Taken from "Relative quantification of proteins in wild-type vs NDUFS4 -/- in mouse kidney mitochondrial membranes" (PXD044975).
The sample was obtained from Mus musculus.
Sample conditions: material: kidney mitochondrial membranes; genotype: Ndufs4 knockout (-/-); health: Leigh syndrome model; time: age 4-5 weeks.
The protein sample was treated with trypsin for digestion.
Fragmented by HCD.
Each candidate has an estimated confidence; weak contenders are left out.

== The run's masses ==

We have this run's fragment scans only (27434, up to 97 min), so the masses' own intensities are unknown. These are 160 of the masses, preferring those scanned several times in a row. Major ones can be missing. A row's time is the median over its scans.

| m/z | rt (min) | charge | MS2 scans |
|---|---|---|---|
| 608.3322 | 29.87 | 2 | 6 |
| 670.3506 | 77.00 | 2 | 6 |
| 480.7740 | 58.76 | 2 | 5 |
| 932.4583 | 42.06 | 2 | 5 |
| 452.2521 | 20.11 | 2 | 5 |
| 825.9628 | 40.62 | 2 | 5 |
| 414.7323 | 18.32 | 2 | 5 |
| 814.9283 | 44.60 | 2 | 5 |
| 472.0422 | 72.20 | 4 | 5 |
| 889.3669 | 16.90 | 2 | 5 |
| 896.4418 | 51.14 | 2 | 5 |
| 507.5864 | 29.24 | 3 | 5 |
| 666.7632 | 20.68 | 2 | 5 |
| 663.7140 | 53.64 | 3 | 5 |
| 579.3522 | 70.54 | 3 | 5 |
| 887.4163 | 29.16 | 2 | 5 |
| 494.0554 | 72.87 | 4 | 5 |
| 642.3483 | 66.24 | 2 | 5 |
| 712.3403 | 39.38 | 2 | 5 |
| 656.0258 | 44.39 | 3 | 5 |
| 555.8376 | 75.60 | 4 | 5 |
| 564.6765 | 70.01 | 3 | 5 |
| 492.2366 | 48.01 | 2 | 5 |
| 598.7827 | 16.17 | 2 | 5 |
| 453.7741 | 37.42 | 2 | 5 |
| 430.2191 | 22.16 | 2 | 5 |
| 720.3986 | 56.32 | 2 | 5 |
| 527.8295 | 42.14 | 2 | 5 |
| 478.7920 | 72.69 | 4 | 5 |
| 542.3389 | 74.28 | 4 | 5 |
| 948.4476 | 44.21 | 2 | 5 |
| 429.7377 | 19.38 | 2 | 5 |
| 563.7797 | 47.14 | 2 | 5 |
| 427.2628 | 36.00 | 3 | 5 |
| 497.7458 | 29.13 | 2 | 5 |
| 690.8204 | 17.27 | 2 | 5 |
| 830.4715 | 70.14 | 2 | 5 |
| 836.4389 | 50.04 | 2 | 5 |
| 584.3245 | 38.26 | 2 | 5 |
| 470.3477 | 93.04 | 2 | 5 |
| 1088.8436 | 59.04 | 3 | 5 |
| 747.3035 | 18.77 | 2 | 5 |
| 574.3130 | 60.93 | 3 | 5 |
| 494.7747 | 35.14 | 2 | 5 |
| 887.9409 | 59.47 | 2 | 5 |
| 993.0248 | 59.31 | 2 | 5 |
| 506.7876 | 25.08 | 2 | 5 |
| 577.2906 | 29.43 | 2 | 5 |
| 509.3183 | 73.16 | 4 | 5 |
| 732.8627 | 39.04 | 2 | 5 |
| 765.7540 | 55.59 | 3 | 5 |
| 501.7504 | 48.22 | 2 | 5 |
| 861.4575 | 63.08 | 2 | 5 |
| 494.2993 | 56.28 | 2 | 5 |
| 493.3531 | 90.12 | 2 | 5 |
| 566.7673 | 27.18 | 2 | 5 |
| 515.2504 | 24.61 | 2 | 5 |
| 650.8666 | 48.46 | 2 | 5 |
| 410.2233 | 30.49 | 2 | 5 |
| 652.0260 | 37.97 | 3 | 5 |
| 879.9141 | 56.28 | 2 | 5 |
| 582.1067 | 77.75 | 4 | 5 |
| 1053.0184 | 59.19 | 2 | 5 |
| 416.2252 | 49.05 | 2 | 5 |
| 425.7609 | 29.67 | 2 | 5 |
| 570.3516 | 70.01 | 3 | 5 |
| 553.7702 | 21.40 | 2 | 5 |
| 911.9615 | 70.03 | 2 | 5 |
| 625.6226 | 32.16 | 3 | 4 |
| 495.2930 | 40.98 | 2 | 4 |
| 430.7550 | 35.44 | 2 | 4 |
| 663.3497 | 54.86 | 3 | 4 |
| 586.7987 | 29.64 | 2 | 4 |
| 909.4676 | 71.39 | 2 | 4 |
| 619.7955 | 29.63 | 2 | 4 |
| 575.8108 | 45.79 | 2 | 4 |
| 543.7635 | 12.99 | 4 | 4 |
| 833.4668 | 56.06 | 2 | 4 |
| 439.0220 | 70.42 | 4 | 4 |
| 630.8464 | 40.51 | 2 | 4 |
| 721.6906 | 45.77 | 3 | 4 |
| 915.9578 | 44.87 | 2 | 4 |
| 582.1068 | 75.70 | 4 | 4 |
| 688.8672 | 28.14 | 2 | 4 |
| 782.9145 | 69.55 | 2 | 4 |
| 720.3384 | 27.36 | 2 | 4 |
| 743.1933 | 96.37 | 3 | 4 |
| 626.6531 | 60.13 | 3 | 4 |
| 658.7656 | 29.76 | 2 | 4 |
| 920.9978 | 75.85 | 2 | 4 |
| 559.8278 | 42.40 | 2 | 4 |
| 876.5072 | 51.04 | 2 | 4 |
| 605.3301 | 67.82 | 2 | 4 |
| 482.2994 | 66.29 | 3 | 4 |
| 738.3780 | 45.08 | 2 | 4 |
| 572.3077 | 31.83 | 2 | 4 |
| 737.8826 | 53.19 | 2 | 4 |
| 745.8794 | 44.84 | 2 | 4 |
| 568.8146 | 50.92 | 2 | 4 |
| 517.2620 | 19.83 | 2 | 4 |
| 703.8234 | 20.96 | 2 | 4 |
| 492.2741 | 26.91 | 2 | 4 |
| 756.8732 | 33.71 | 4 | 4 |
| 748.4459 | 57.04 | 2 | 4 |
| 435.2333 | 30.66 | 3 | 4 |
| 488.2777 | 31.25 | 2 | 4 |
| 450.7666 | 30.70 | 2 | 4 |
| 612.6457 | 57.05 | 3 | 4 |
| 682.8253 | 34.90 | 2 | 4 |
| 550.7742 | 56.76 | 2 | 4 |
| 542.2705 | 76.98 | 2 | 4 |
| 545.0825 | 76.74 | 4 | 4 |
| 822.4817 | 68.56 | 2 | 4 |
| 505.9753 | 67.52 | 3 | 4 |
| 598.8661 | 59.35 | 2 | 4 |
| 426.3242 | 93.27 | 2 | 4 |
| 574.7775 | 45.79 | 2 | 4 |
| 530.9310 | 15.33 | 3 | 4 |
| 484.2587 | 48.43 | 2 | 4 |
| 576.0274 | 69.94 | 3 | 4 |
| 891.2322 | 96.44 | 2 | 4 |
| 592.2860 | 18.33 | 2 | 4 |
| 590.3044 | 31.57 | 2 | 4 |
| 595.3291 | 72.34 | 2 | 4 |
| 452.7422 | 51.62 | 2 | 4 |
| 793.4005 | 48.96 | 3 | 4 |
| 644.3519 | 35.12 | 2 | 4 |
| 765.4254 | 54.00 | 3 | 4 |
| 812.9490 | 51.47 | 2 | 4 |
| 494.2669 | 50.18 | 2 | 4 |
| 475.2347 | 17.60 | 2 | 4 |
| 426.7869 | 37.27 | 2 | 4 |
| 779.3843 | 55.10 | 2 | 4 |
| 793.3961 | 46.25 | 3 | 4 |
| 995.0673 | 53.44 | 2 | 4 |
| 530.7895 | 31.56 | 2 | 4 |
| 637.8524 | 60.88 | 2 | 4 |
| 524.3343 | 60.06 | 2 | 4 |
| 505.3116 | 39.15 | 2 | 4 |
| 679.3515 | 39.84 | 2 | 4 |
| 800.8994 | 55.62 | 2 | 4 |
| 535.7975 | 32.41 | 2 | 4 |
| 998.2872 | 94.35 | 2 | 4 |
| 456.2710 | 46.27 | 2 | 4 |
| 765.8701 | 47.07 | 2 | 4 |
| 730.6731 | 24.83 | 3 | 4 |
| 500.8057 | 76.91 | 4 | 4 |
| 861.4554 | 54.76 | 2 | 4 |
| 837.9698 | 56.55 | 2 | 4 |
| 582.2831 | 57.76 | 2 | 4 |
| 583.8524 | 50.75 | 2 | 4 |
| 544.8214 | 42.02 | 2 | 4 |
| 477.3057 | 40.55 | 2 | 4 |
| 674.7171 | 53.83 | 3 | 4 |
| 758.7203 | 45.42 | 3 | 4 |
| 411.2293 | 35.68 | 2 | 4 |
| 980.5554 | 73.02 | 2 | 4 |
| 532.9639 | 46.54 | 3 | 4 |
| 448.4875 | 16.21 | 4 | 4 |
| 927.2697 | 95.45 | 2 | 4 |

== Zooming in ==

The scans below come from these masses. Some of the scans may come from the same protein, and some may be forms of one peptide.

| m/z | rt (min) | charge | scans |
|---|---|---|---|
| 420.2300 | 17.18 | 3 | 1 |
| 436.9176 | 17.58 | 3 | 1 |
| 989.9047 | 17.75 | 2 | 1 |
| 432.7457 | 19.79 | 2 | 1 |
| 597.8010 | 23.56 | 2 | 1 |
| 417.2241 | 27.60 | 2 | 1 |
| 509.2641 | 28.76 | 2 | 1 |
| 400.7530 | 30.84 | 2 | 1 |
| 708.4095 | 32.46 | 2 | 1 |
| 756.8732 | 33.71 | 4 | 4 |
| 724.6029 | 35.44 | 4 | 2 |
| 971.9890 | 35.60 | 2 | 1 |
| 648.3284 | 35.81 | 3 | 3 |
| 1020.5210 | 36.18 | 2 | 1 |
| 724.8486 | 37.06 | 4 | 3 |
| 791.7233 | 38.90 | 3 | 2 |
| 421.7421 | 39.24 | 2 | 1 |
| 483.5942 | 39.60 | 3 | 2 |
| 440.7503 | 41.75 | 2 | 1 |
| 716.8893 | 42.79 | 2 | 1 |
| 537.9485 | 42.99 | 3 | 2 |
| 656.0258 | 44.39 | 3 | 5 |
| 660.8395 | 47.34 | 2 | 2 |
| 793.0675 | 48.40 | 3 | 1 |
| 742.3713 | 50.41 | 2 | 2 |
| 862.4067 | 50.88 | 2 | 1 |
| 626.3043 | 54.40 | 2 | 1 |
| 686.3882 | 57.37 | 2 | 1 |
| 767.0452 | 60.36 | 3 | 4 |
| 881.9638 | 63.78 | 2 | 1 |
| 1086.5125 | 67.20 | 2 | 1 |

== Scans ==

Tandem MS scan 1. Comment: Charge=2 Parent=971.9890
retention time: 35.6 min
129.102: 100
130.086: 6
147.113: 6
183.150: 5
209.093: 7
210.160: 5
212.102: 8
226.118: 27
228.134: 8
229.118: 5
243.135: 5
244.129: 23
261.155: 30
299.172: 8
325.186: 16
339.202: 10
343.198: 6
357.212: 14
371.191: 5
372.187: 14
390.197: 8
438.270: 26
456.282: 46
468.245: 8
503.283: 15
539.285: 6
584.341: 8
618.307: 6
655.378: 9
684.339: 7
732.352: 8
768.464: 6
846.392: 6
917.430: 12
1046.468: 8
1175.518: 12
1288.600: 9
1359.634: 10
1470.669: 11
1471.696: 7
Candidate: LDKVQALEEANNDLENK
Match confidence: firm
Matched peaks: 129.102 = y1-H2O+; 456.282 = b4+; 261.155 = y2+; 438.270 = b4-H2O+; 244.129 = y2-NH3+; 503.283 = y4+; 357.212 = b3+; 372.187 = y3-H2O+; 917.430 = y8+; 1175.518 = y10+; 1470.669 = y13-NH3+; 339.202 = b3-H2O+; 1359.634 = y12+; 1288.600 = y11+; 655.378 = b6+; 584.341 = b5+; 390.197 = y3+; 1046.468 = y9+; 228.134 = int VQ; 299.172 = int VQA; 732.352 = y6+; 343.198 = int DKV; 768.464 = b7+; 618.307 = y5+; 846.392 = y7+; 147.113 = y1+; 130.086 = y1-NH3+; 229.118 = b2+; 243.135 = int LE

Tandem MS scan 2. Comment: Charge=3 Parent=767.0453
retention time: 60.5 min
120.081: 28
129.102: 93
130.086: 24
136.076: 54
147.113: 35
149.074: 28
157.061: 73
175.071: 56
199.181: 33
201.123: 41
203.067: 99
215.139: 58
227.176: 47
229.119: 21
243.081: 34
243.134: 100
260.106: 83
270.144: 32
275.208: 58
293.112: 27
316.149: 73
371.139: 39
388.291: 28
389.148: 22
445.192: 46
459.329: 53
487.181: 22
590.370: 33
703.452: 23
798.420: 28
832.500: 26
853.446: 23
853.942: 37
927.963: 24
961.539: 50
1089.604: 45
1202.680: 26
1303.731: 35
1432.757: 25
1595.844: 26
Candidate: SDLEMQYETLQEELMALKK
Match confidence: firm
Matched peaks: 243.134 = int LE; 203.067 = b2+; 129.102 = y1-H2O+; 260.106 = int MQ; 316.149 = b3+; 215.139 = int TL; 275.208 = y2+; 175.071 = a2+; 136.076 = immonium Y; 459.329 = y4+; 961.539 = y8+; 445.192 = b4+; 1089.604 = y9+; 201.123 = int DL-CO; 371.139 = int EMQ-H2O; 853.942 = y14-NH3++; 147.113 = y1+; 1303.731 = y11+; 590.370 = y5+; 798.420 = y13++; 388.291 = y3+; 293.112 = int YE; 1595.844 = y13+; 832.500 = y7+; 1202.680 = y10+; 1432.757 = y12+; 130.086 = y1-NH3+; 927.963 = y15++; 703.452 = y6+; 853.446 = y14-H2O++; 389.148 = int EMQ; 229.119 = int DL

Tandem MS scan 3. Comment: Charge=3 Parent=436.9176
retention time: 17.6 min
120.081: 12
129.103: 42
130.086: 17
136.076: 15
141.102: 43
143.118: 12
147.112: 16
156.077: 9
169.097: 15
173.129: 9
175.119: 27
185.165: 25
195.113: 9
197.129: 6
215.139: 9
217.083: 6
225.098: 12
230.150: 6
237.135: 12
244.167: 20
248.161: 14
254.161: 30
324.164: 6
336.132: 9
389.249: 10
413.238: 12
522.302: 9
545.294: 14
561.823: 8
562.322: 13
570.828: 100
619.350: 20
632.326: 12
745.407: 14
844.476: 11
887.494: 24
Candidate: APPRPTATQLTR
Match confidence: firm
Matched peaks: 570.828 = y10++; 141.102 = a2+; 254.161 = int PR; 175.119 = y1+; 887.494 = y8+; 619.350 = y11++; 169.097 = b2+; 562.322 = y10-NH3++; 413.238 = y11+++; 389.249 = y3+; 195.113 = int PP; 522.302 = y9++; 215.139 = int LT; 561.823 = y10-H2O++; 197.129 = int LT-H2O

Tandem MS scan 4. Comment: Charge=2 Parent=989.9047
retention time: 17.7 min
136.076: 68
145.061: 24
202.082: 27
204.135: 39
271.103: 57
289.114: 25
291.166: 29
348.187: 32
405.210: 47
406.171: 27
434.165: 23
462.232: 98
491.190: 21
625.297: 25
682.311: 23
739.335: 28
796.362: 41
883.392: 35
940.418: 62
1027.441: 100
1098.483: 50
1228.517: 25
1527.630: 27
Candidate: SGGSYGGGEEASGSGGGYGGGSGK
Match confidence: firm
Matched peaks: 1027.441 = y13+; 462.232 = y6+; 136.076 = immonium Y; 940.418 = y12+; 271.103 = b4-H2O+; 1098.483 = y14+; 405.210 = y5+; 796.362 = y10+; 204.135 = y2+; 883.392 = y11+; 348.187 = y4+; 291.166 = y3+; 739.335 = y9+; 1527.630 = y19+; 202.082 = b3+; 289.114 = b4+; 625.297 = y7+; 145.061 = b2+; 682.311 = y8+; 434.165 = b5-H2O+; 491.190 = b6-H2O+

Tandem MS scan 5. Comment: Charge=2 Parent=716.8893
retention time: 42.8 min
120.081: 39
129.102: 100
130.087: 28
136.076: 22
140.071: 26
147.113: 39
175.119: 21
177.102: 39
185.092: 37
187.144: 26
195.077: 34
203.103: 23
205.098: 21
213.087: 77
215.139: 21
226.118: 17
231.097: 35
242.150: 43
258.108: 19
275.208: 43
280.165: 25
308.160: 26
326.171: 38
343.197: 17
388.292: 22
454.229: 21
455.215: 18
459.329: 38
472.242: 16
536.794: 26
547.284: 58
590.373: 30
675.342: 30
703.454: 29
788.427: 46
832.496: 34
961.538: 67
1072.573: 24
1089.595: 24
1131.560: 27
Compared with scan 2, the neutral mass is about 866.35 Da lighter. Recurring here: that scan's y2+, y3+, y4+, y5+, y6+, y7+, y8+ and y9+.
Candidate: ETLQEELMALKK
Match confidence: firm
Matched peaks: 129.102 = y1-H2O+; 213.087 = b2-H2O+; 961.538 = y8+; 275.208 = y2+; 242.150 = int LQ; 147.113 = y1+; 326.171 = b3-H2O+; 459.329 = y4+; 231.097 = b2+; 832.496 = y7+; 590.373 = y5+; 703.454 = y6+; 130.087 = y1-NH3+; 187.144 = int TL-CO; 536.794 = y9-NH3++; 1089.595 = y9+; 1072.573 = y9-NH3+; 203.103 = a2+; 388.292 = y3+; 454.229 = b4-H2O+; 215.139 = int TL; 258.108 = int QE; 455.215 = b4-NH3+; 343.197 = int TLQ; 472.242 = b4+

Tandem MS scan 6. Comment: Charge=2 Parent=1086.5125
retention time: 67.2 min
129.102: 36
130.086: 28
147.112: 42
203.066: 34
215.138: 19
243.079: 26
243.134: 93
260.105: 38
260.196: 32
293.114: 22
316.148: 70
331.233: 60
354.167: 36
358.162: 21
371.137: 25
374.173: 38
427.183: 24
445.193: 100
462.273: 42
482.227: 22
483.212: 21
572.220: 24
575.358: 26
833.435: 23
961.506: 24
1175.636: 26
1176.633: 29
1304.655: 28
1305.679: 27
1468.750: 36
Candidate: SDLEMQYETLQEELMALK at M+1
Match confidence: fair
Could also be: SDLEMQ[+0.9840]YETLQEELMALK - speculative
Matched peaks for the leading candidate: 445.193 = b4+; 243.134 = int LE; 316.148 = b3+; 331.233 = y3+; 462.273 = y4+; 147.112 = y1+; 374.173 = int LEM; 260.105 = int MQ; 129.102 = y1-H2O+; 203.066 = b2+; 260.196 = y2+; 1176.633 = y10+ 13C; 130.086 = y1-NH3+; 1304.655 = y11+; 575.358 = y5+; 1175.636 = y10+; 427.183 = b4-H2O+; 961.506 = y8+; 833.435 = y7+; 293.114 = int YE; 358.162 = int DLE; 215.138 = int TL

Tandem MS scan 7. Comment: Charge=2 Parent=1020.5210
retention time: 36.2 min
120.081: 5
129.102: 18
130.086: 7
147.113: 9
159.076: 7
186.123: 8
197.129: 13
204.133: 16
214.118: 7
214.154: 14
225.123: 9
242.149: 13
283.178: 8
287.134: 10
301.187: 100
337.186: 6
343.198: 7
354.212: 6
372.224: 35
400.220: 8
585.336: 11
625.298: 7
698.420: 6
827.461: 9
Candidate: QLTGQNSGDVNVEINVAPGK
Match confidence: firm
Matched peaks: 301.187 = y3+; 372.224 = y4+; 129.102 = y1-H2O+; 204.133 = y2+; 214.154 = a2+; 242.149 = b2+; 585.336 = y6+; 287.134 = int TGQ; 827.461 = y8+; 225.123 = b2-NH3+; 147.113 = y1+; 400.220 = b4+; 186.123 = y2-H2O+; 283.178 = y3-H2O+; 159.076 = int TG; 130.086 = y1-NH3+; 625.298 = b6-NH3+; 214.118 = int VN; 343.198 = b3+; 698.420 = y7+; 354.212 = y4-H2O+

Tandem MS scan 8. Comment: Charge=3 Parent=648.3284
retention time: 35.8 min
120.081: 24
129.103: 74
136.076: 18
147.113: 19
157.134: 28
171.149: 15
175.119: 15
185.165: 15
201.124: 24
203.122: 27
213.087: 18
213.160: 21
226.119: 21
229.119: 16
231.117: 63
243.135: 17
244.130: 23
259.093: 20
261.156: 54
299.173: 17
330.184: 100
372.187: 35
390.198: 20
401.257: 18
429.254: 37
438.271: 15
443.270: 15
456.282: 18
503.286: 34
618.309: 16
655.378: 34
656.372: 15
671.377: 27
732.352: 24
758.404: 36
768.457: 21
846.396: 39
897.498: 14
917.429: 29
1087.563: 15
The same neutral mass as scan 1, at another charge and at about the same time. The peaks in common include scan 1's y1+, y2+, y3+, y4+, y5+, y6+, y7+ and y8+.
Candidate: LDKVQALEEANNDLENK
Match confidence: firm
Matched peaks: 129.103 = y1-H2O+; 261.156 = y2+; 846.396 = y7+; 372.187 = y3-H2O+; 655.378 = b6+; 503.286 = y4+; 917.429 = y8+; 201.124 = a2+; 732.352 = y6+; 244.130 = y2-NH3+; 768.457 = b7+; 390.198 = y3+; 259.093 = int EE; 147.113 = y1+; 456.282 = b4+; 243.135 = int LE; 299.173 = int VQA; 618.309 = y5+; 229.119 = b2+; 438.271 = b4-H2O+; 897.498 = b8+

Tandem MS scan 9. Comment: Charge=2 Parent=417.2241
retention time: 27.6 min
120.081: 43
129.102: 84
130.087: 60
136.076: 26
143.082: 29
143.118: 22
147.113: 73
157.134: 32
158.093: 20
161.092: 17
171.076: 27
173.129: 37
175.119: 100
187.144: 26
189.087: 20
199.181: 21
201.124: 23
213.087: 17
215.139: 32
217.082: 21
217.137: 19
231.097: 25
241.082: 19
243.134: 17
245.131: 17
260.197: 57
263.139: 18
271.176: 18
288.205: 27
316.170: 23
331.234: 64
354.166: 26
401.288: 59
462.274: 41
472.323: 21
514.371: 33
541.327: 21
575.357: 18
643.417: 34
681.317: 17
Candidate: EELMALK
Match confidence: firm
Matched peaks: 129.102 = y1-H2O+; 147.113 = y1+; 331.234 = y3+; 130.087 = y1-NH3+; 260.197 = y2+; 462.274 = y4+; 354.166 = b3-H2O+; 231.097 = a2+; 316.170 = int LMA; 241.082 = b2-H2O+; 575.357 = y5+

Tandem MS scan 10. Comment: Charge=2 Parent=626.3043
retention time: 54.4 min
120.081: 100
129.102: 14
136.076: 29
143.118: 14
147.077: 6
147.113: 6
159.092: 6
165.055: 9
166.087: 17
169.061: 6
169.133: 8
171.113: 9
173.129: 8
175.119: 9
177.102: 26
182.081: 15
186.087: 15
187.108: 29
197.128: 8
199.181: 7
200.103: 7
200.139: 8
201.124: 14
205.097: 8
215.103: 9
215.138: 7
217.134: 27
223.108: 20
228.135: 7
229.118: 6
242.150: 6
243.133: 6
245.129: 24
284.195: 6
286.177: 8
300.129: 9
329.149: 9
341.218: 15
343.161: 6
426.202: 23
Candidate: GQNILDGGAPFY
Match confidence: fair
Matched peaks: 120.081 = immonium F; 136.076 = immonium Y; 426.202 = y3+; 186.087 = b2+; 182.081 = y1+; 341.218 = int NIL; 329.149 = y2+; 300.129 = b3+; 343.161 = int LDGG; 169.061 = b2-NH3+

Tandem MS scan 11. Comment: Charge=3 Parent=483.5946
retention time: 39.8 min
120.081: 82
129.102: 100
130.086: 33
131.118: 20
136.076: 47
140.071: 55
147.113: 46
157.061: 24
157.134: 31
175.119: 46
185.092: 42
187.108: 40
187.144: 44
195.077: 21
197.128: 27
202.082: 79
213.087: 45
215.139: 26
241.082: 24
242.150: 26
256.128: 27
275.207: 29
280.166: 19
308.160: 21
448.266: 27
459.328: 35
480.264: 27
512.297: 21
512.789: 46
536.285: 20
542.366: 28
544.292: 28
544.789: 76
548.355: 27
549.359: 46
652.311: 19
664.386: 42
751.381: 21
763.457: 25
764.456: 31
Against scan 5, the neutral mass is about 16.00 Da heavier. Shared peaks include that scan's y1+, y2+ and y4+.
Candidate: ETLQEELM[+15.9949]ALKK
Match confidence: fair
Matched peaks: 129.102 = y1-H2O+; 544.789 = y9-NH3++; 147.113 = y1+; 213.087 = b2-H2O+; 459.328 = y4+; 130.086 = y1-NH3+; 275.207 = y2+; 544.292 = y9-H2O++; 542.366 = y5-CH4SO+; 480.264 = y8-H2O++

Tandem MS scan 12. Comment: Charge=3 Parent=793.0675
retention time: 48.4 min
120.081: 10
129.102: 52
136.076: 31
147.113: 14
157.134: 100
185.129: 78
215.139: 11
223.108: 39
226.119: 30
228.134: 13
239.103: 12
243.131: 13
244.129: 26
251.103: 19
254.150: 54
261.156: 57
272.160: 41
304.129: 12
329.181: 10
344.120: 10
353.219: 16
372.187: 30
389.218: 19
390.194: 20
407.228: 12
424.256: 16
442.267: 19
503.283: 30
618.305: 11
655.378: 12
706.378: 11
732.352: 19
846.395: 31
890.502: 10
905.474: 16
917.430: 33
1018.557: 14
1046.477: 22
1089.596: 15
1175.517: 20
Against scan 1, this peptide measures about 434.22 Da heavier. Shared peaks include that scan's y3+, y4+, y5+, y6+, y7+, y8+, y9+ and y10+. Moved by the same mass: that scan's b4+ to 890.502 (b8+ here), b5+ to 1018.557 (b9+ here), b6+ to 1089.596 (b10+ here).
Candidate: LASYLDKVQALEEANNDLENK
Match confidence: firm
Matched peaks: 157.134 = a2+; 185.129 = b2+; 261.156 = y2+; 254.150 = b3-H2O+; 129.102 = y1-H2O+; 272.160 = b3+; 223.108 = int SY-CO; 917.430 = y8+; 846.395 = y7+; 136.076 = immonium Y; 503.283 = y4+; 372.187 = y3-H2O+; 244.129 = y2-NH3+; 1046.477 = y9+; 390.194 = y3+; 1175.517 = y10+; 251.103 = int SY; 732.352 = y6+; 1089.596 = b10+; 147.113 = y1+; 1018.557 = b9+; 228.134 = int VQ; 618.305 = y5+; 344.120 = int NND; 890.502 = b8+

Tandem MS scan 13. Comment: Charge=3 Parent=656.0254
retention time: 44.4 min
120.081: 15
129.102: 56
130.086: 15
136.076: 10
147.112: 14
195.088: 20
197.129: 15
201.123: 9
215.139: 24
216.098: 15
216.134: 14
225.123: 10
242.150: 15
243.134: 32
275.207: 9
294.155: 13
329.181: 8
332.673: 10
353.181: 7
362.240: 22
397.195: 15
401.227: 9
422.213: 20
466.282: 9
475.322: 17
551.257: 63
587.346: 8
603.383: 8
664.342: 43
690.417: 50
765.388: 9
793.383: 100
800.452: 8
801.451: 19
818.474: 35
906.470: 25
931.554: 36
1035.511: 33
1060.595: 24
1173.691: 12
Candidate: HGVQELEIELQSQLSKK
Match confidence: firm
Matched peaks: 793.383 = b7+; 551.257 = b5+; 129.102 = y1-H2O+; 690.417 = y6+; 664.342 = b6+; 931.554 = y8+; 818.474 = y7+; 1035.511 = b9+; 243.134 = int EL; 906.470 = b8+; 215.139 = int EL-CO; 1060.595 = y9+; 362.240 = y3+; 195.088 = b2+; 422.213 = b4+; 801.451 = y7-NH3+; 475.322 = y4+; 130.086 = y1-NH3+; 242.150 = int LQ; 397.195 = b7++; 216.098 = int QS; 216.134 = int SK; 147.112 = y1+; 294.155 = b3+; 1173.691 = y10+; 332.673 = b6++; 225.123 = int EL-H2O; 275.207 = y2+; 201.123 = int LS; 765.388 = a7+; 401.227 = y7-NH3++; 466.282 = y8++; 329.181 = int LQS; 603.383 = y5+; 587.346 = y10++; 800.452 = y7-H2O+

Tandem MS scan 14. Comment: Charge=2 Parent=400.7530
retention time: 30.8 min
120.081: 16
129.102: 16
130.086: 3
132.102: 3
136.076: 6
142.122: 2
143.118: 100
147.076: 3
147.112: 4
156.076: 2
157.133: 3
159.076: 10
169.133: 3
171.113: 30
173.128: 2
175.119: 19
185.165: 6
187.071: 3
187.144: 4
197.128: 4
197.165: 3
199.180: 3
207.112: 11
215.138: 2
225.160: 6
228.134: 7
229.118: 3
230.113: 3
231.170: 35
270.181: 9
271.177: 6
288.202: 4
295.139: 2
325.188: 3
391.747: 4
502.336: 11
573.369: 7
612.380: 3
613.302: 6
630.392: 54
Candidate: GLGATLLR
Match confidence: firm
Matched peaks: 143.118 = a2+; 630.392 = y6+; 171.113 = b2+; 175.119 = y1+; 502.336 = y4+; 573.369 = y5+; 228.134 = b3+; 271.177 = y2-NH3+; 187.144 = int TL-CO; 288.202 = y2+; 391.747 = precursor-H2O++; 197.128 = int TL-H2O; 612.380 = y6-H2O+; 230.113 = int GAT; 215.138 = int TL

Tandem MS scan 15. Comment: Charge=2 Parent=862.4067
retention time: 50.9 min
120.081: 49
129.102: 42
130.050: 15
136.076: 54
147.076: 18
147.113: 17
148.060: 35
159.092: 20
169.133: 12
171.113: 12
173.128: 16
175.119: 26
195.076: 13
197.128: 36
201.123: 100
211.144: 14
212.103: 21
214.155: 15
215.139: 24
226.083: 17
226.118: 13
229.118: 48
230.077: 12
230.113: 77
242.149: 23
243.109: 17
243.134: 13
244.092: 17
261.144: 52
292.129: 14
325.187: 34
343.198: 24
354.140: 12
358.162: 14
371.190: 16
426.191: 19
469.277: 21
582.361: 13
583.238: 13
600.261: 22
Candidate: DIENQYETQITQIE
Match confidence: fair
Matched peaks: 201.123 = a2+; 136.076 = immonium Y; 261.144 = y2+; 229.118 = b2+; 148.060 = y1+; 325.187 = int TQI-H2O; 343.198 = int TQI; 600.261 = b5+; 371.190 = y3-H2O+; 130.050 = y1-H2O+; 358.162 = b3+; 243.134 = y2-H2O+; 583.238 = b5-NH3+

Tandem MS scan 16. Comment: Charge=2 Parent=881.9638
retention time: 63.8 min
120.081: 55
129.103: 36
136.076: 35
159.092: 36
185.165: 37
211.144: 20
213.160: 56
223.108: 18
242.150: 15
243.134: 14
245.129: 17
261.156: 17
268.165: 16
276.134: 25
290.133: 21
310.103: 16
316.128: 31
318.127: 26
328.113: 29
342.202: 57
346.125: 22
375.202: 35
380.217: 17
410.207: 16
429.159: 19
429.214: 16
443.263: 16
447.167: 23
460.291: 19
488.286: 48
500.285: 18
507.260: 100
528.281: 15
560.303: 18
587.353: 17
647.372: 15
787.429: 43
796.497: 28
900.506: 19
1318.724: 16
Candidate: EDTVTGFLLGGIGELNK
Match confidence: good
Matched peaks: 120.081 = immonium F; 787.429 = y8+; 129.103 = y1-H2O+; 328.113 = b3-H2O+; 318.127 = a3+; 346.125 = b3+; 900.506 = y9+; 560.303 = y5+; 261.156 = y2+; 1318.724 = y13+

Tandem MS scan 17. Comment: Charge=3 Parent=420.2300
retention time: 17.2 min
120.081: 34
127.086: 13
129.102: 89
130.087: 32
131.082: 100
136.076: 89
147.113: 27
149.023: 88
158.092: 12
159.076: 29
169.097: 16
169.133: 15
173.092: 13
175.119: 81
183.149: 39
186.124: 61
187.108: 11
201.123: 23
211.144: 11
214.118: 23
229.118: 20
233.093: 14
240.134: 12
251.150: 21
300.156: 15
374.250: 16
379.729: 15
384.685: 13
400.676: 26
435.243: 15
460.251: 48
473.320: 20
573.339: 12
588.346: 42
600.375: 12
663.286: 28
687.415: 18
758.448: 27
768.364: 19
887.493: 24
Candidate: SANVEAVDVAKR
Match confidence: firm
Matched peaks: 131.082 = a2+; 175.119 = y1+; 588.346 = y5+; 159.076 = b2+; 758.448 = y7+; 887.493 = y8+; 473.320 = y4+; 687.415 = y6+; 374.250 = y3+; 300.156 = int VEA; 435.243 = y8-H2O++; 379.729 = y7++; 158.092 = y1-NH3+

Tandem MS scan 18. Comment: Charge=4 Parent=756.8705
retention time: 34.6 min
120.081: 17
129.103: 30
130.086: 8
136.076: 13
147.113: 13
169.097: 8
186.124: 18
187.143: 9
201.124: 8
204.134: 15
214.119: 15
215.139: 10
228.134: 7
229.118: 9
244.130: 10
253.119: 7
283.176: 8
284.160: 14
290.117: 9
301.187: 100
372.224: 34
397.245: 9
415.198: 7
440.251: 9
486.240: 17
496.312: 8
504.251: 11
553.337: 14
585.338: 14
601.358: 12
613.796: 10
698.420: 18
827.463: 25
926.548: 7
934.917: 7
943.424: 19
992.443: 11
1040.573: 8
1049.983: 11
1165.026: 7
Against scan 7, the neutral mass is about 984.43 Da heavier. Shared peaks include scan 7's y1+, y2+, y3+, y4+, y6+, y7+ and y8+.
Candidate: KN[+0.9840]HKEEMSQLTGQNSGDVNVEINVAPGK
Match confidence: fair
Matched peaks: 301.187 = y3+; 372.224 = y4+; 129.103 = y1-H2O+; 827.463 = y8+; 943.424 = b17++; 186.124 = y2-H2O+; 698.420 = y7+; 204.134 = y2+; 214.119 = int VN; 284.160 = y3-NH3+; 585.338 = y6+; 147.113 = y1+; 1049.983 = b19++; 215.139 = int LT; 244.130 = b2+; 613.796 = b10++; 229.118 = int VE; 187.143 = int LT-CO; 1040.573 = y10+; 130.086 = y1-NH3+; 201.124 = int VE-CO; 283.176 = y3-H2O+; 169.097 = int AP; 934.917 = b17-NH3++; 228.134 = int IN

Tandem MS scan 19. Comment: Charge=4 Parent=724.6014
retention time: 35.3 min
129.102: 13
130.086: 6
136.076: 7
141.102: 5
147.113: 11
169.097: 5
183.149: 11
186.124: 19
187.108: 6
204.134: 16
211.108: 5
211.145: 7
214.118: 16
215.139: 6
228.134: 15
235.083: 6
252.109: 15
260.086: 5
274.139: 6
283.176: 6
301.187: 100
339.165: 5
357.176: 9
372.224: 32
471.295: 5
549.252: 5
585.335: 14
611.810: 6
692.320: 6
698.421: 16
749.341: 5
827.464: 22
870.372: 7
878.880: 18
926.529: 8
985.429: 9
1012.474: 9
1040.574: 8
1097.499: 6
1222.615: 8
Relative to scan 7, the neutral mass is about 855.35 Da heavier. Recurring here: that scan's y1+, y2+, y3+, y4+, y6+, y7+ and y8+. Shifted by that mass: scan 7's b2+ to 1097.499 (b9+ here).
Candidate: NHKEEMSQLTGQNSGDVNVEINVAPGK
Match confidence: firm
Matched peaks: 301.187 = y3+; 372.224 = y4+; 827.464 = y8+; 186.124 = y2-H2O+; 878.880 = b16++; 214.118 = int VN; 698.421 = y7+; 204.134 = y2+; 228.134 = int IN; 252.109 = b2+; 585.335 = y6+; 129.102 = y1-H2O+; 147.113 = y1+; 357.176 = int EIN; 985.429 = b18++; 1040.574 = y10+; 926.529 = y9+; 870.372 = b16-NH3++; 235.083 = b2-NH3+; 283.176 = y3-H2O+; 130.086 = y1-NH3+; 187.108 = y2-NH3+; 215.139 = int LT; 692.320 = b12++; 1097.499 = b9+; 260.086 = int SGD; 749.341 = b13++; 471.295 = y5+; 169.097 = int AP; 339.165 = int EIN-H2O; 141.102 = int AP-CO; 549.252 = b9++

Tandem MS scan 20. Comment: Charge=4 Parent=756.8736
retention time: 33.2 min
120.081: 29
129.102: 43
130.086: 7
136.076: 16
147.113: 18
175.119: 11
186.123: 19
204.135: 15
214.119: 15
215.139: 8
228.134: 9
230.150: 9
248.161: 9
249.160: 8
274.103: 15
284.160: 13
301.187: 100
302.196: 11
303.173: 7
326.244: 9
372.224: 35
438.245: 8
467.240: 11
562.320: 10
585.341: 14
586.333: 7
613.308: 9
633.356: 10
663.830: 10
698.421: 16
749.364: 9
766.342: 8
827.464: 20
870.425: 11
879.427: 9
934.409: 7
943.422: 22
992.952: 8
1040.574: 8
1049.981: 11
Compared with scan 19, the neutral mass is about 129.09 Da heavier. Shared peaks include scan 19's y1+, y2+, y3+, y4+, y6+, y7+, y8+ and y10+. Moved by the same mass, divided by the ion's charge: scan 19's b16++ to 943.422 (b17++ here), b18++ to 1049.981 (b19++ here).
Candidate: KNHKEEMSQLTGQN[+0.9840]SGDVNVEINVAPGK
Match confidence: fair
Matched peaks: 301.187 = y3+; 129.102 = y1-H2O+; 372.224 = y4+; 943.422 = b17++; 827.464 = y8+; 186.123 = y2-H2O+; 147.113 = y1+; 698.421 = y7+; 214.119 = int VN; 204.135 = y2+; 585.341 = y6+; 284.160 = y3-NH3+; 1049.981 = b19++; 663.830 = b11++; 749.364 = b6-NH3+; 613.308 = b10++; 228.134 = int IN; 1040.574 = y10+; 215.139 = int LT; 992.952 = b18++; 934.409 = b17-H2O++; 130.086 = y1-NH3+

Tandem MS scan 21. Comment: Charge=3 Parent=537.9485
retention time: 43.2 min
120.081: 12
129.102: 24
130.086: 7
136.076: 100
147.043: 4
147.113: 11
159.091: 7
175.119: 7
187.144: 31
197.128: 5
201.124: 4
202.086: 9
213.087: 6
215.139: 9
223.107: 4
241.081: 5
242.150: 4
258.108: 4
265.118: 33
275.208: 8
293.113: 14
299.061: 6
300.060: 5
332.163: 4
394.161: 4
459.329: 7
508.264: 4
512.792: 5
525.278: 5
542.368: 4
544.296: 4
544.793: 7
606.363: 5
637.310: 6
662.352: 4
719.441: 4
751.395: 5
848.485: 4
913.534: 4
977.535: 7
Compared with scan 5, the neutral mass is about 179.06 Da heavier. Recurring here: scan 5's y1+, y2+ and y4+.
Candidate: YETLQEELM[+15.9949]ALKK
Match confidence: firm
Matched peaks: 136.076 = immonium Y; 265.118 = a2+; 187.144 = int TL-CO; 129.102 = y1-H2O+; 293.113 = b2+; 147.113 = y1+; 215.139 = int TL; 275.208 = y2+; 130.086 = y1-NH3+; 544.793 = y9-NH3++; 459.329 = y4+; 977.535 = y8+; 197.128 = int TL-H2O; 606.363 = y5+; 719.441 = y6+; 394.161 = b3+; 542.368 = y5-CH4SO+; 544.296 = y9-H2O++; 848.485 = y7+; 242.150 = int LQ; 913.534 = y8-CH4SO+; 332.163 = int LM[+15.9949]A; 258.108 = int QE

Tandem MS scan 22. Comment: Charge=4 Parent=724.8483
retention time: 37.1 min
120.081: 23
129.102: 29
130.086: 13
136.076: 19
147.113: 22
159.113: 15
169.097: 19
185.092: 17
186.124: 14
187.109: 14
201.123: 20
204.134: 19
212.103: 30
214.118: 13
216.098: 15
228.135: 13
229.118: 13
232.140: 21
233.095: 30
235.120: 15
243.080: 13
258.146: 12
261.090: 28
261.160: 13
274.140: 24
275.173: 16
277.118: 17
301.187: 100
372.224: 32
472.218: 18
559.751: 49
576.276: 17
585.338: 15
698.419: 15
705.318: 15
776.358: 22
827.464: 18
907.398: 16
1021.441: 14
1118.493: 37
Candidate: N[+0.9840]HKEEMSQLTGQNSGDVNVEINVAPGK
Match confidence: tentative
Could also be: NHKEEMSQLTGQN[+0.9840]SGDVNVEINVAPGK - speculative; NHKEEMSQLTGQNSGDVN[+0.9840]VEINVAPGK - speculative
Localization is not certain.
Matched peaks for the leading candidate: 301.187 = y3+; 372.224 = y4+; 129.102 = y1-H2O+; 147.113 = y1+; 204.134 = y2+; 827.464 = y8+; 585.338 = y6+; 698.419 = y7+; 187.109 = y2-NH3+; 186.124 = y2-H2O+; 130.086 = y1-NH3+

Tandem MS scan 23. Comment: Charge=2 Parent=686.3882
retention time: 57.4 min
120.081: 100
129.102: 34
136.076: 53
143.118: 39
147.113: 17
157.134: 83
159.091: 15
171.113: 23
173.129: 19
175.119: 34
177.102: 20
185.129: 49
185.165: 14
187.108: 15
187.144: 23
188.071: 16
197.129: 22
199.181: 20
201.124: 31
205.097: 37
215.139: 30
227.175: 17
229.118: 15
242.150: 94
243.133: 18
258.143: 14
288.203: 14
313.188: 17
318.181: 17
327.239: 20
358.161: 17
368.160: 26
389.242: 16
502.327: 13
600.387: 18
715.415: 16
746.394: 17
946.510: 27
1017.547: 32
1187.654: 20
Candidate: ALGLASIDELIEK
Match confidence: firm
Matched peaks: 242.150 = b3+; 157.134 = a2+; 185.129 = b2+; 129.102 = y1-H2O+; 1017.547 = y9+; 946.510 = y8+; 1187.654 = y11+; 746.394 = y6+; 147.113 = y1+; 358.161 = int IDE; 389.242 = y3+; 258.143 = y2-H2O+; 502.327 = y4+

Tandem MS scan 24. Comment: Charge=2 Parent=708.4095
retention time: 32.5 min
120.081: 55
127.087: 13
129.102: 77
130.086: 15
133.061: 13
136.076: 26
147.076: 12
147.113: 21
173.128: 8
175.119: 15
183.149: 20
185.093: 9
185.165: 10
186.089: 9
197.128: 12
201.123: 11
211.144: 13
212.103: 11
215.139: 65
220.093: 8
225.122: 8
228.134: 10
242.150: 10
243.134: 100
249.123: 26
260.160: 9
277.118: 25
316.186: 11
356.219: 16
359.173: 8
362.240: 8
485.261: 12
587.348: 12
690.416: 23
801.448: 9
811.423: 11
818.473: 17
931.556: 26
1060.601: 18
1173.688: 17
Compared with scan 13, the neutral mass is about 550.25 Da lighter. Shared peaks include that scan's y1+, y3+, y6+, y7+, y8+, y9+, y10+ and y10++. Moved by the same mass: scan 13's b7+ to 243.134 (b2+ here), b8+ to 356.219 (b3+ here), b9+ to 485.261 (b4+ here).
Candidate: LEIELQSQLSKK
Match confidence: firm
Matched peaks: 243.134 = b2+; 129.102 = y1-H2O+; 215.139 = a2+; 931.556 = y8+; 690.416 = y6+; 147.113 = y1+; 1060.601 = y9+; 1173.688 = y10+; 818.473 = y7+; 356.219 = b3+; 130.086 = y1-NH3+; 485.261 = b4+; 587.348 = y10++; 201.123 = int LS; 242.150 = int LQ; 801.448 = y7-NH3+; 173.128 = int LS-CO; 362.240 = y3+; 225.122 = b2-H2O+

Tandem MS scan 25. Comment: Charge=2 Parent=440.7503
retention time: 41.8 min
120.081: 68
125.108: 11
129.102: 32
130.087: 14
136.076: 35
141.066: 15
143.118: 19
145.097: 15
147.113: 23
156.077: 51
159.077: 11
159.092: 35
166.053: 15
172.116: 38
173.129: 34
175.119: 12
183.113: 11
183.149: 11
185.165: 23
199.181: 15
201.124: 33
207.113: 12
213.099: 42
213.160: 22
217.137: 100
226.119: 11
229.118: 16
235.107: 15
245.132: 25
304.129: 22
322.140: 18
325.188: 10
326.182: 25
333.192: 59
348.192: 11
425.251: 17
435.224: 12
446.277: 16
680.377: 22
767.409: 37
Candidate: LSSFLWK
Match confidence: firm
Matched peaks: 120.081 = immonium F; 333.192 = y2+; 767.409 = y6+; 159.092 = immonium W; 173.129 = a2+; 201.124 = b2+; 129.102 = y1-H2O+; 147.113 = y1+; 680.377 = y5+; 304.129 = int SSF-H2O; 322.140 = int SSF; 446.277 = y3+; 130.087 = y1-NH3+; 435.224 = b4+; 348.192 = int SFL; 183.113 = b2-H2O+

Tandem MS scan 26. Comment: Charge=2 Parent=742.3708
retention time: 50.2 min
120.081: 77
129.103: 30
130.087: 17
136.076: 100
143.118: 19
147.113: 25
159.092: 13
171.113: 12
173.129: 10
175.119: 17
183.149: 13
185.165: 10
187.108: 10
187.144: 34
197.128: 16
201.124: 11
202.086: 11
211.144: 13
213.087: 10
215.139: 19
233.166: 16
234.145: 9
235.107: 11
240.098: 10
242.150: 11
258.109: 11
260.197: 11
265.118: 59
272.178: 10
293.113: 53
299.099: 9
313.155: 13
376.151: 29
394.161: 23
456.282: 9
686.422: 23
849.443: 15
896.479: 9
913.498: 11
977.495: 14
Compared with scan 21, the neutral mass is about 128.10 Da lighter. The peaks in common include scan 21's b2+, b3+ and y1+. Moved by the same mass: scan 21's y8+ to 849.443 (y7+ here).
Candidate: YETLQEELM[+15.9949]ALK
Match confidence: firm
Matched peaks: 136.076 = immonium Y; 265.118 = a2+; 293.113 = b2+; 187.144 = int TL-CO; 129.103 = y1-H2O+; 376.151 = b3-H2O+; 147.113 = y1+; 394.161 = b3+; 215.139 = int TL; 130.087 = y1-NH3+; 197.128 = int TL-H2O; 849.443 = y7+; 977.495 = y8+; 242.150 = int LQ; 258.109 = int QE; 913.498 = y8-CH4SO+; 260.197 = y2+; 240.098 = int QE-H2O

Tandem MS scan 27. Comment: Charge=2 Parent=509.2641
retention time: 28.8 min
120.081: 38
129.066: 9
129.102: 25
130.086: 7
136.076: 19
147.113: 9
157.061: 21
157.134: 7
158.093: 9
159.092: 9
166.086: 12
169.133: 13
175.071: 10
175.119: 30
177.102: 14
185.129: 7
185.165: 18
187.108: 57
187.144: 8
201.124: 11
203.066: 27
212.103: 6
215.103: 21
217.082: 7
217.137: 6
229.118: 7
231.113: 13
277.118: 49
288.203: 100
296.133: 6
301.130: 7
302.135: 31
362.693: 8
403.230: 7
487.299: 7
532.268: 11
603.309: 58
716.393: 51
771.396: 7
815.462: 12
Candidate: SDVIAEDLR
Match confidence: firm
Matched peaks: 288.203 = y2+; 603.309 = y5+; 187.108 = int DV-CO; 716.393 = y6+; 302.135 = b3+; 175.119 = y1+; 203.066 = b2+; 215.103 = int DV; 815.462 = y7+; 532.268 = y4+; 201.124 = int DL-CO; 175.071 = a2+; 158.093 = y1-NH3+; 229.118 = int DL; 403.230 = y3+; 185.129 = int IA; 157.134 = int IA-CO

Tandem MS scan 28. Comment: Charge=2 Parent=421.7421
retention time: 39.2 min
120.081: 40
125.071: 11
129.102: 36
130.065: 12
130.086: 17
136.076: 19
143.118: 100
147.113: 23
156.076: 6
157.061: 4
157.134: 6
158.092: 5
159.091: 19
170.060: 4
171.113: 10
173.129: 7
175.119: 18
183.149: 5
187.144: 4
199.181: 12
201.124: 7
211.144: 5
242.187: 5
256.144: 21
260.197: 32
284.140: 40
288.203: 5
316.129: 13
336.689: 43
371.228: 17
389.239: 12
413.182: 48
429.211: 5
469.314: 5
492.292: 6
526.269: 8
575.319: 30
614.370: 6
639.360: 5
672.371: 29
Candidate: WEPLAVK
Match confidence: tentative
Matched peaks: 413.182 = b3+; 129.102 = y1-H2O+; 147.113 = y1+; 159.091 = immonium W; 130.086 = y1-NH3+; 316.129 = b2+; 526.269 = b4+; 639.360 = y6-NH3+

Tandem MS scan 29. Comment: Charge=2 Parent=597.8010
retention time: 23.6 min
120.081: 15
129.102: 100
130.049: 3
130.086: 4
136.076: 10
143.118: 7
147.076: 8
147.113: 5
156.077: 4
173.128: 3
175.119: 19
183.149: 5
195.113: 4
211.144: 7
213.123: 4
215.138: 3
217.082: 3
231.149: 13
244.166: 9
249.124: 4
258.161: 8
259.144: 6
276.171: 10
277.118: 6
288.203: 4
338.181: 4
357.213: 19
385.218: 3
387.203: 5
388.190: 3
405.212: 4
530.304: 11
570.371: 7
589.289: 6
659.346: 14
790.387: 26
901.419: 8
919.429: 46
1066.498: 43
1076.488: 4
Candidate: KFEMEQNLR
Match confidence: firm
Matched peaks: 919.429 = y7+; 1066.498 = y8+; 790.387 = y6+; 175.119 = y1+; 120.081 = immonium F; 659.346 = y5+; 530.304 = y4+; 276.171 = b2+; 901.419 = y7-H2O+; 258.161 = b2-H2O+; 259.144 = b2-NH3+; 589.289 = precursor-NH3++; 277.118 = int FE; 387.203 = b3-H2O+; 405.212 = b3+; 249.124 = int FE-CO; 288.203 = y2+; 388.190 = b3-NH3+; 385.218 = y3-NH3+

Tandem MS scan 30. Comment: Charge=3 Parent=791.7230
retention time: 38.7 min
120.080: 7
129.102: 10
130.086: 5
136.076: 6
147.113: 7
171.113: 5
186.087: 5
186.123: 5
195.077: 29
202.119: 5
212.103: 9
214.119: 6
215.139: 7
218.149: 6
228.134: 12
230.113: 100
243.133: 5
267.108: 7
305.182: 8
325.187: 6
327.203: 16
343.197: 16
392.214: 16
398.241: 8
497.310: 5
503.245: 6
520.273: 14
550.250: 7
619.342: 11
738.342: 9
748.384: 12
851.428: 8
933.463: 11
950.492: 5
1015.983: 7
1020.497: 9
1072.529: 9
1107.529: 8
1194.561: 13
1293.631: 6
Candidate: TQITQIEHEVSSSGQEVQSSAK
Match confidence: firm
Matched peaks: 230.113 = b2+; 392.214 = y4+; 343.197 = b3+; 520.273 = y5+; 1194.561 = y12+; 228.134 = int VQ; 748.384 = y7+; 933.463 = y9+; 619.342 = y6+; 129.102 = y1-H2O+; 212.103 = b2-H2O+; 1020.497 = y10+; 1072.529 = y20++; 1107.529 = y11+; 305.182 = y3+; 267.108 = int EH; 1015.983 = y19++; 147.113 = y1+; 215.139 = int IT; 325.187 = b3-H2O+; 1293.631 = y13+; 503.245 = y5-NH3+; 218.149 = y2+; 243.133 = int IE; 202.119 = a2+; 130.086 = y1-NH3+; 186.087 = int GQ

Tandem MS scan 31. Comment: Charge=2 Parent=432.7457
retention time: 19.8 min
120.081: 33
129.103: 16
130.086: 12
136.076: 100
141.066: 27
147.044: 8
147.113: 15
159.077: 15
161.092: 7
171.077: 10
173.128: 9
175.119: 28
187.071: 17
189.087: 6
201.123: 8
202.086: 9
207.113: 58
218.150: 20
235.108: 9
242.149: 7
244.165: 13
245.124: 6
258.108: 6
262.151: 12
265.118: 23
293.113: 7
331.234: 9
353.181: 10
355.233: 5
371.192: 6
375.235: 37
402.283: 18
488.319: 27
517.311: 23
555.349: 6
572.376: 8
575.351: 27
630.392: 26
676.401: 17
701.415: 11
Candidate: YEQLIAK
Match confidence: firm
Matched peaks: 136.076 = immonium Y; 265.118 = a2+; 218.150 = y2+; 129.103 = y1-H2O+; 147.113 = y1+; 130.086 = y1-NH3+; 701.415 = y6+; 353.181 = int EQL-H2O; 331.234 = y3+; 201.123 = y2-NH3+; 572.376 = y5+; 293.113 = b2+; 555.349 = y5-NH3+; 371.192 = int EQL; 355.233 = int QLI

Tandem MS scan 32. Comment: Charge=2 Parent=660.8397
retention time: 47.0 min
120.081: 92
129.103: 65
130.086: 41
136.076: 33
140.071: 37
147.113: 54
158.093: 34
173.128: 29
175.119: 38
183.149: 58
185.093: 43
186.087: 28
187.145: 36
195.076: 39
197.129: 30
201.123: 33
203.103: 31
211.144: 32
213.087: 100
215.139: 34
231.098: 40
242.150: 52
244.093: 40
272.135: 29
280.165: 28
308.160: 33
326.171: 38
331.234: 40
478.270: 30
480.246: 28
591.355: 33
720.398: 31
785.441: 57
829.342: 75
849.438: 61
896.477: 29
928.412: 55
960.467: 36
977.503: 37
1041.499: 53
Compared with scan 26, this peptide measures about 163.06 Da lighter. Shared peaks include that scan's y1+, y7+ and y8+. Moved by the same mass: scan 26's b3+ to 231.098 (b2+ here).
Candidate: ETLQEELM[+15.9949]ALK
Match confidence: firm
Matched peaks: 213.087 = b2-H2O+; 129.103 = y1-H2O+; 849.438 = y7+; 785.441 = y7-CH4SO+; 147.113 = y1+; 130.086 = y1-NH3+; 231.098 = b2+; 331.234 = y3+; 326.171 = b3-H2O+; 977.503 = y8+; 960.467 = y8-NH3+; 591.355 = y5+; 720.398 = y6+; 203.103 = a2+; 478.270 = y4+; 480.246 = y8-H2O++

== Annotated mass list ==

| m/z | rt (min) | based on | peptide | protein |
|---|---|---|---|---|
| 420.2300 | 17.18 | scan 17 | SANVEAVDVAKR | Gldc |
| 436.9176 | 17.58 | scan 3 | APPRPTATQLTR | Slc25a22 |
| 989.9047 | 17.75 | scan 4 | SGGSYGGGEEASGSGGGYGGGSGK | KRT9 of Homo sapiens (or a close relative), a contaminant |
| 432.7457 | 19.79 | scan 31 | YEQLIAK | KRT9 of Homo sapiens (or a close relative), a contaminant |
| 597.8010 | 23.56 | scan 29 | KFEMEQNLR | KRT9 of Homo sapiens (or a close relative), a contaminant |
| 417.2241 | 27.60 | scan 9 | EELMALK | KRT9 of Homo sapiens (or a close relative), a contaminant |
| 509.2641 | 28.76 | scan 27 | SDVIAEDLR | Slc12a3 |
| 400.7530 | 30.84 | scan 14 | GLGATLLR | Slc25a22 (or a close relative) |
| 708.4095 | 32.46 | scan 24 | LEIELQSQLSKK | KRT9 of Homo sapiens (or a close relative), a contaminant |
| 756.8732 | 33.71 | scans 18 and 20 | KNHKEEMSQLTGQN[+0.9840]SGDVNVEINVAPGK (uncertain) | KRT9 of Homo sapiens (or a close relative), a contaminant, if the peptide is right |
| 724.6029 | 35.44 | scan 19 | NHKEEMSQLTGQNSGDVNVEINVAPGK | KRT9 of Homo sapiens (or a close relative), a contaminant |
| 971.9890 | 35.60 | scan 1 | LDKVQALEEANNDLENK | KRT9 of Homo sapiens (or a close relative), a contaminant |
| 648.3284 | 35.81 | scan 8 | LDKVQALEEANNDLENK | KRT9 of Homo sapiens (or a close relative), a contaminant |
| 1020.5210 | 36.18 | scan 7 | QLTGQNSGDVNVEINVAPGK | KRT9 of Homo sapiens (or a close relative), a contaminant |
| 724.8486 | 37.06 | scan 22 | N[+0.9840]HKEEMSQLTGQNSGDVNVEINVAPGK (site uncertain) | KRT9 of Homo sapiens (or a close relative), a contaminant |
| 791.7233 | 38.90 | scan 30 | TQITQIEHEVSSSGQEVQSSAK | KRT9 of Homo sapiens (or a close relative), a contaminant |
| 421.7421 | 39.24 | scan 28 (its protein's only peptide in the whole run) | WEPLAVK (uncertain) | Cct3, if the peptide is right (rests on one peptide) |
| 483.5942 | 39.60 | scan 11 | ETLQEELM[+15.9949]ALKK (uncertain) | KRT9 of Homo sapiens (or a close relative), a contaminant, if the peptide is right |
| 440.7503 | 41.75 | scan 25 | LSSFLWK | Amacr |
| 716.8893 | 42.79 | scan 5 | ETLQEELMALKK | KRT9 of Homo sapiens (or a close relative), a contaminant |
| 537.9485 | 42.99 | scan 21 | YETLQEELM[+15.9949]ALKK | KRT9 of Homo sapiens (or a close relative), a contaminant |
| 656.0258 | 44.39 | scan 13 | HGVQELEIELQSQLSKK | KRT9 of Homo sapiens (or a close relative), a contaminant |
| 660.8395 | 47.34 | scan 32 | ETLQEELM[+15.9949]ALK | KRT9 of Homo sapiens (or a close relative), a contaminant |
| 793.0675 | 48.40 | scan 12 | LASYLDKVQALEEANNDLENK | KRT9 of Homo sapiens (or a close relative), a contaminant |
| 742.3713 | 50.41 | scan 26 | YETLQEELM[+15.9949]ALK | KRT9 of Homo sapiens (or a close relative), a contaminant |
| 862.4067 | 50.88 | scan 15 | DIENQYETQITQIE (uncertain) | KRT9 of Homo sapiens (or a close relative), a contaminant, if the peptide is right |
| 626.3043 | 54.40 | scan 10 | GQNILDGGAPFY (uncertain) | Amacr, if the peptide is right |
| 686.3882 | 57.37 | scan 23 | ALGLASIDELIEK | Gldc |
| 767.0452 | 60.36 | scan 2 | SDLEMQYETLQEELMALKK | KRT9 of Homo sapiens (or a close relative), a contaminant |
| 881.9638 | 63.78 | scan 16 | EDTVTGFLLGGIGELNK | Atp6v1f |
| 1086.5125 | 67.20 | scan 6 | SDLEMQYETLQEELMALK at M+1 (modification uncertain) | KRT9 of Homo sapiens (or a close relative), a contaminant |

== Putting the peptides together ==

- Scans 1, 2, 4, 5, 6, 7, 8, 9, 12, 13, 19, 21, 22, 24, 26, 29, 30, 31 and 32: 17 peptides of Keratin, type I cytoskeletal 9 (KRT9, P35527, Homo sapiens), a common contaminant. These scans cover residues 164-184, 242-250, 272-317, 330-336, 347-368, 375-391 and 596-619 of its 623 residues. Scans 11, 15, 18 and 20 may belong here too.
- Scans 3 and 14: 2 peptides of Mitochondrial glutamate carrier 1 (Slc25a22, Q9D6M3). These scans cover residues 164-175 and 189-196 of its 323 residues. 1 of the peptides could also come from a close relative.
- Scans 17 and 23: 2 peptides of Glycine dehydrogenase (decarboxylating), mitochondrial (Gldc, Q91W43). These scans cover residues 86-98 and 878-889 of its 1025 residues.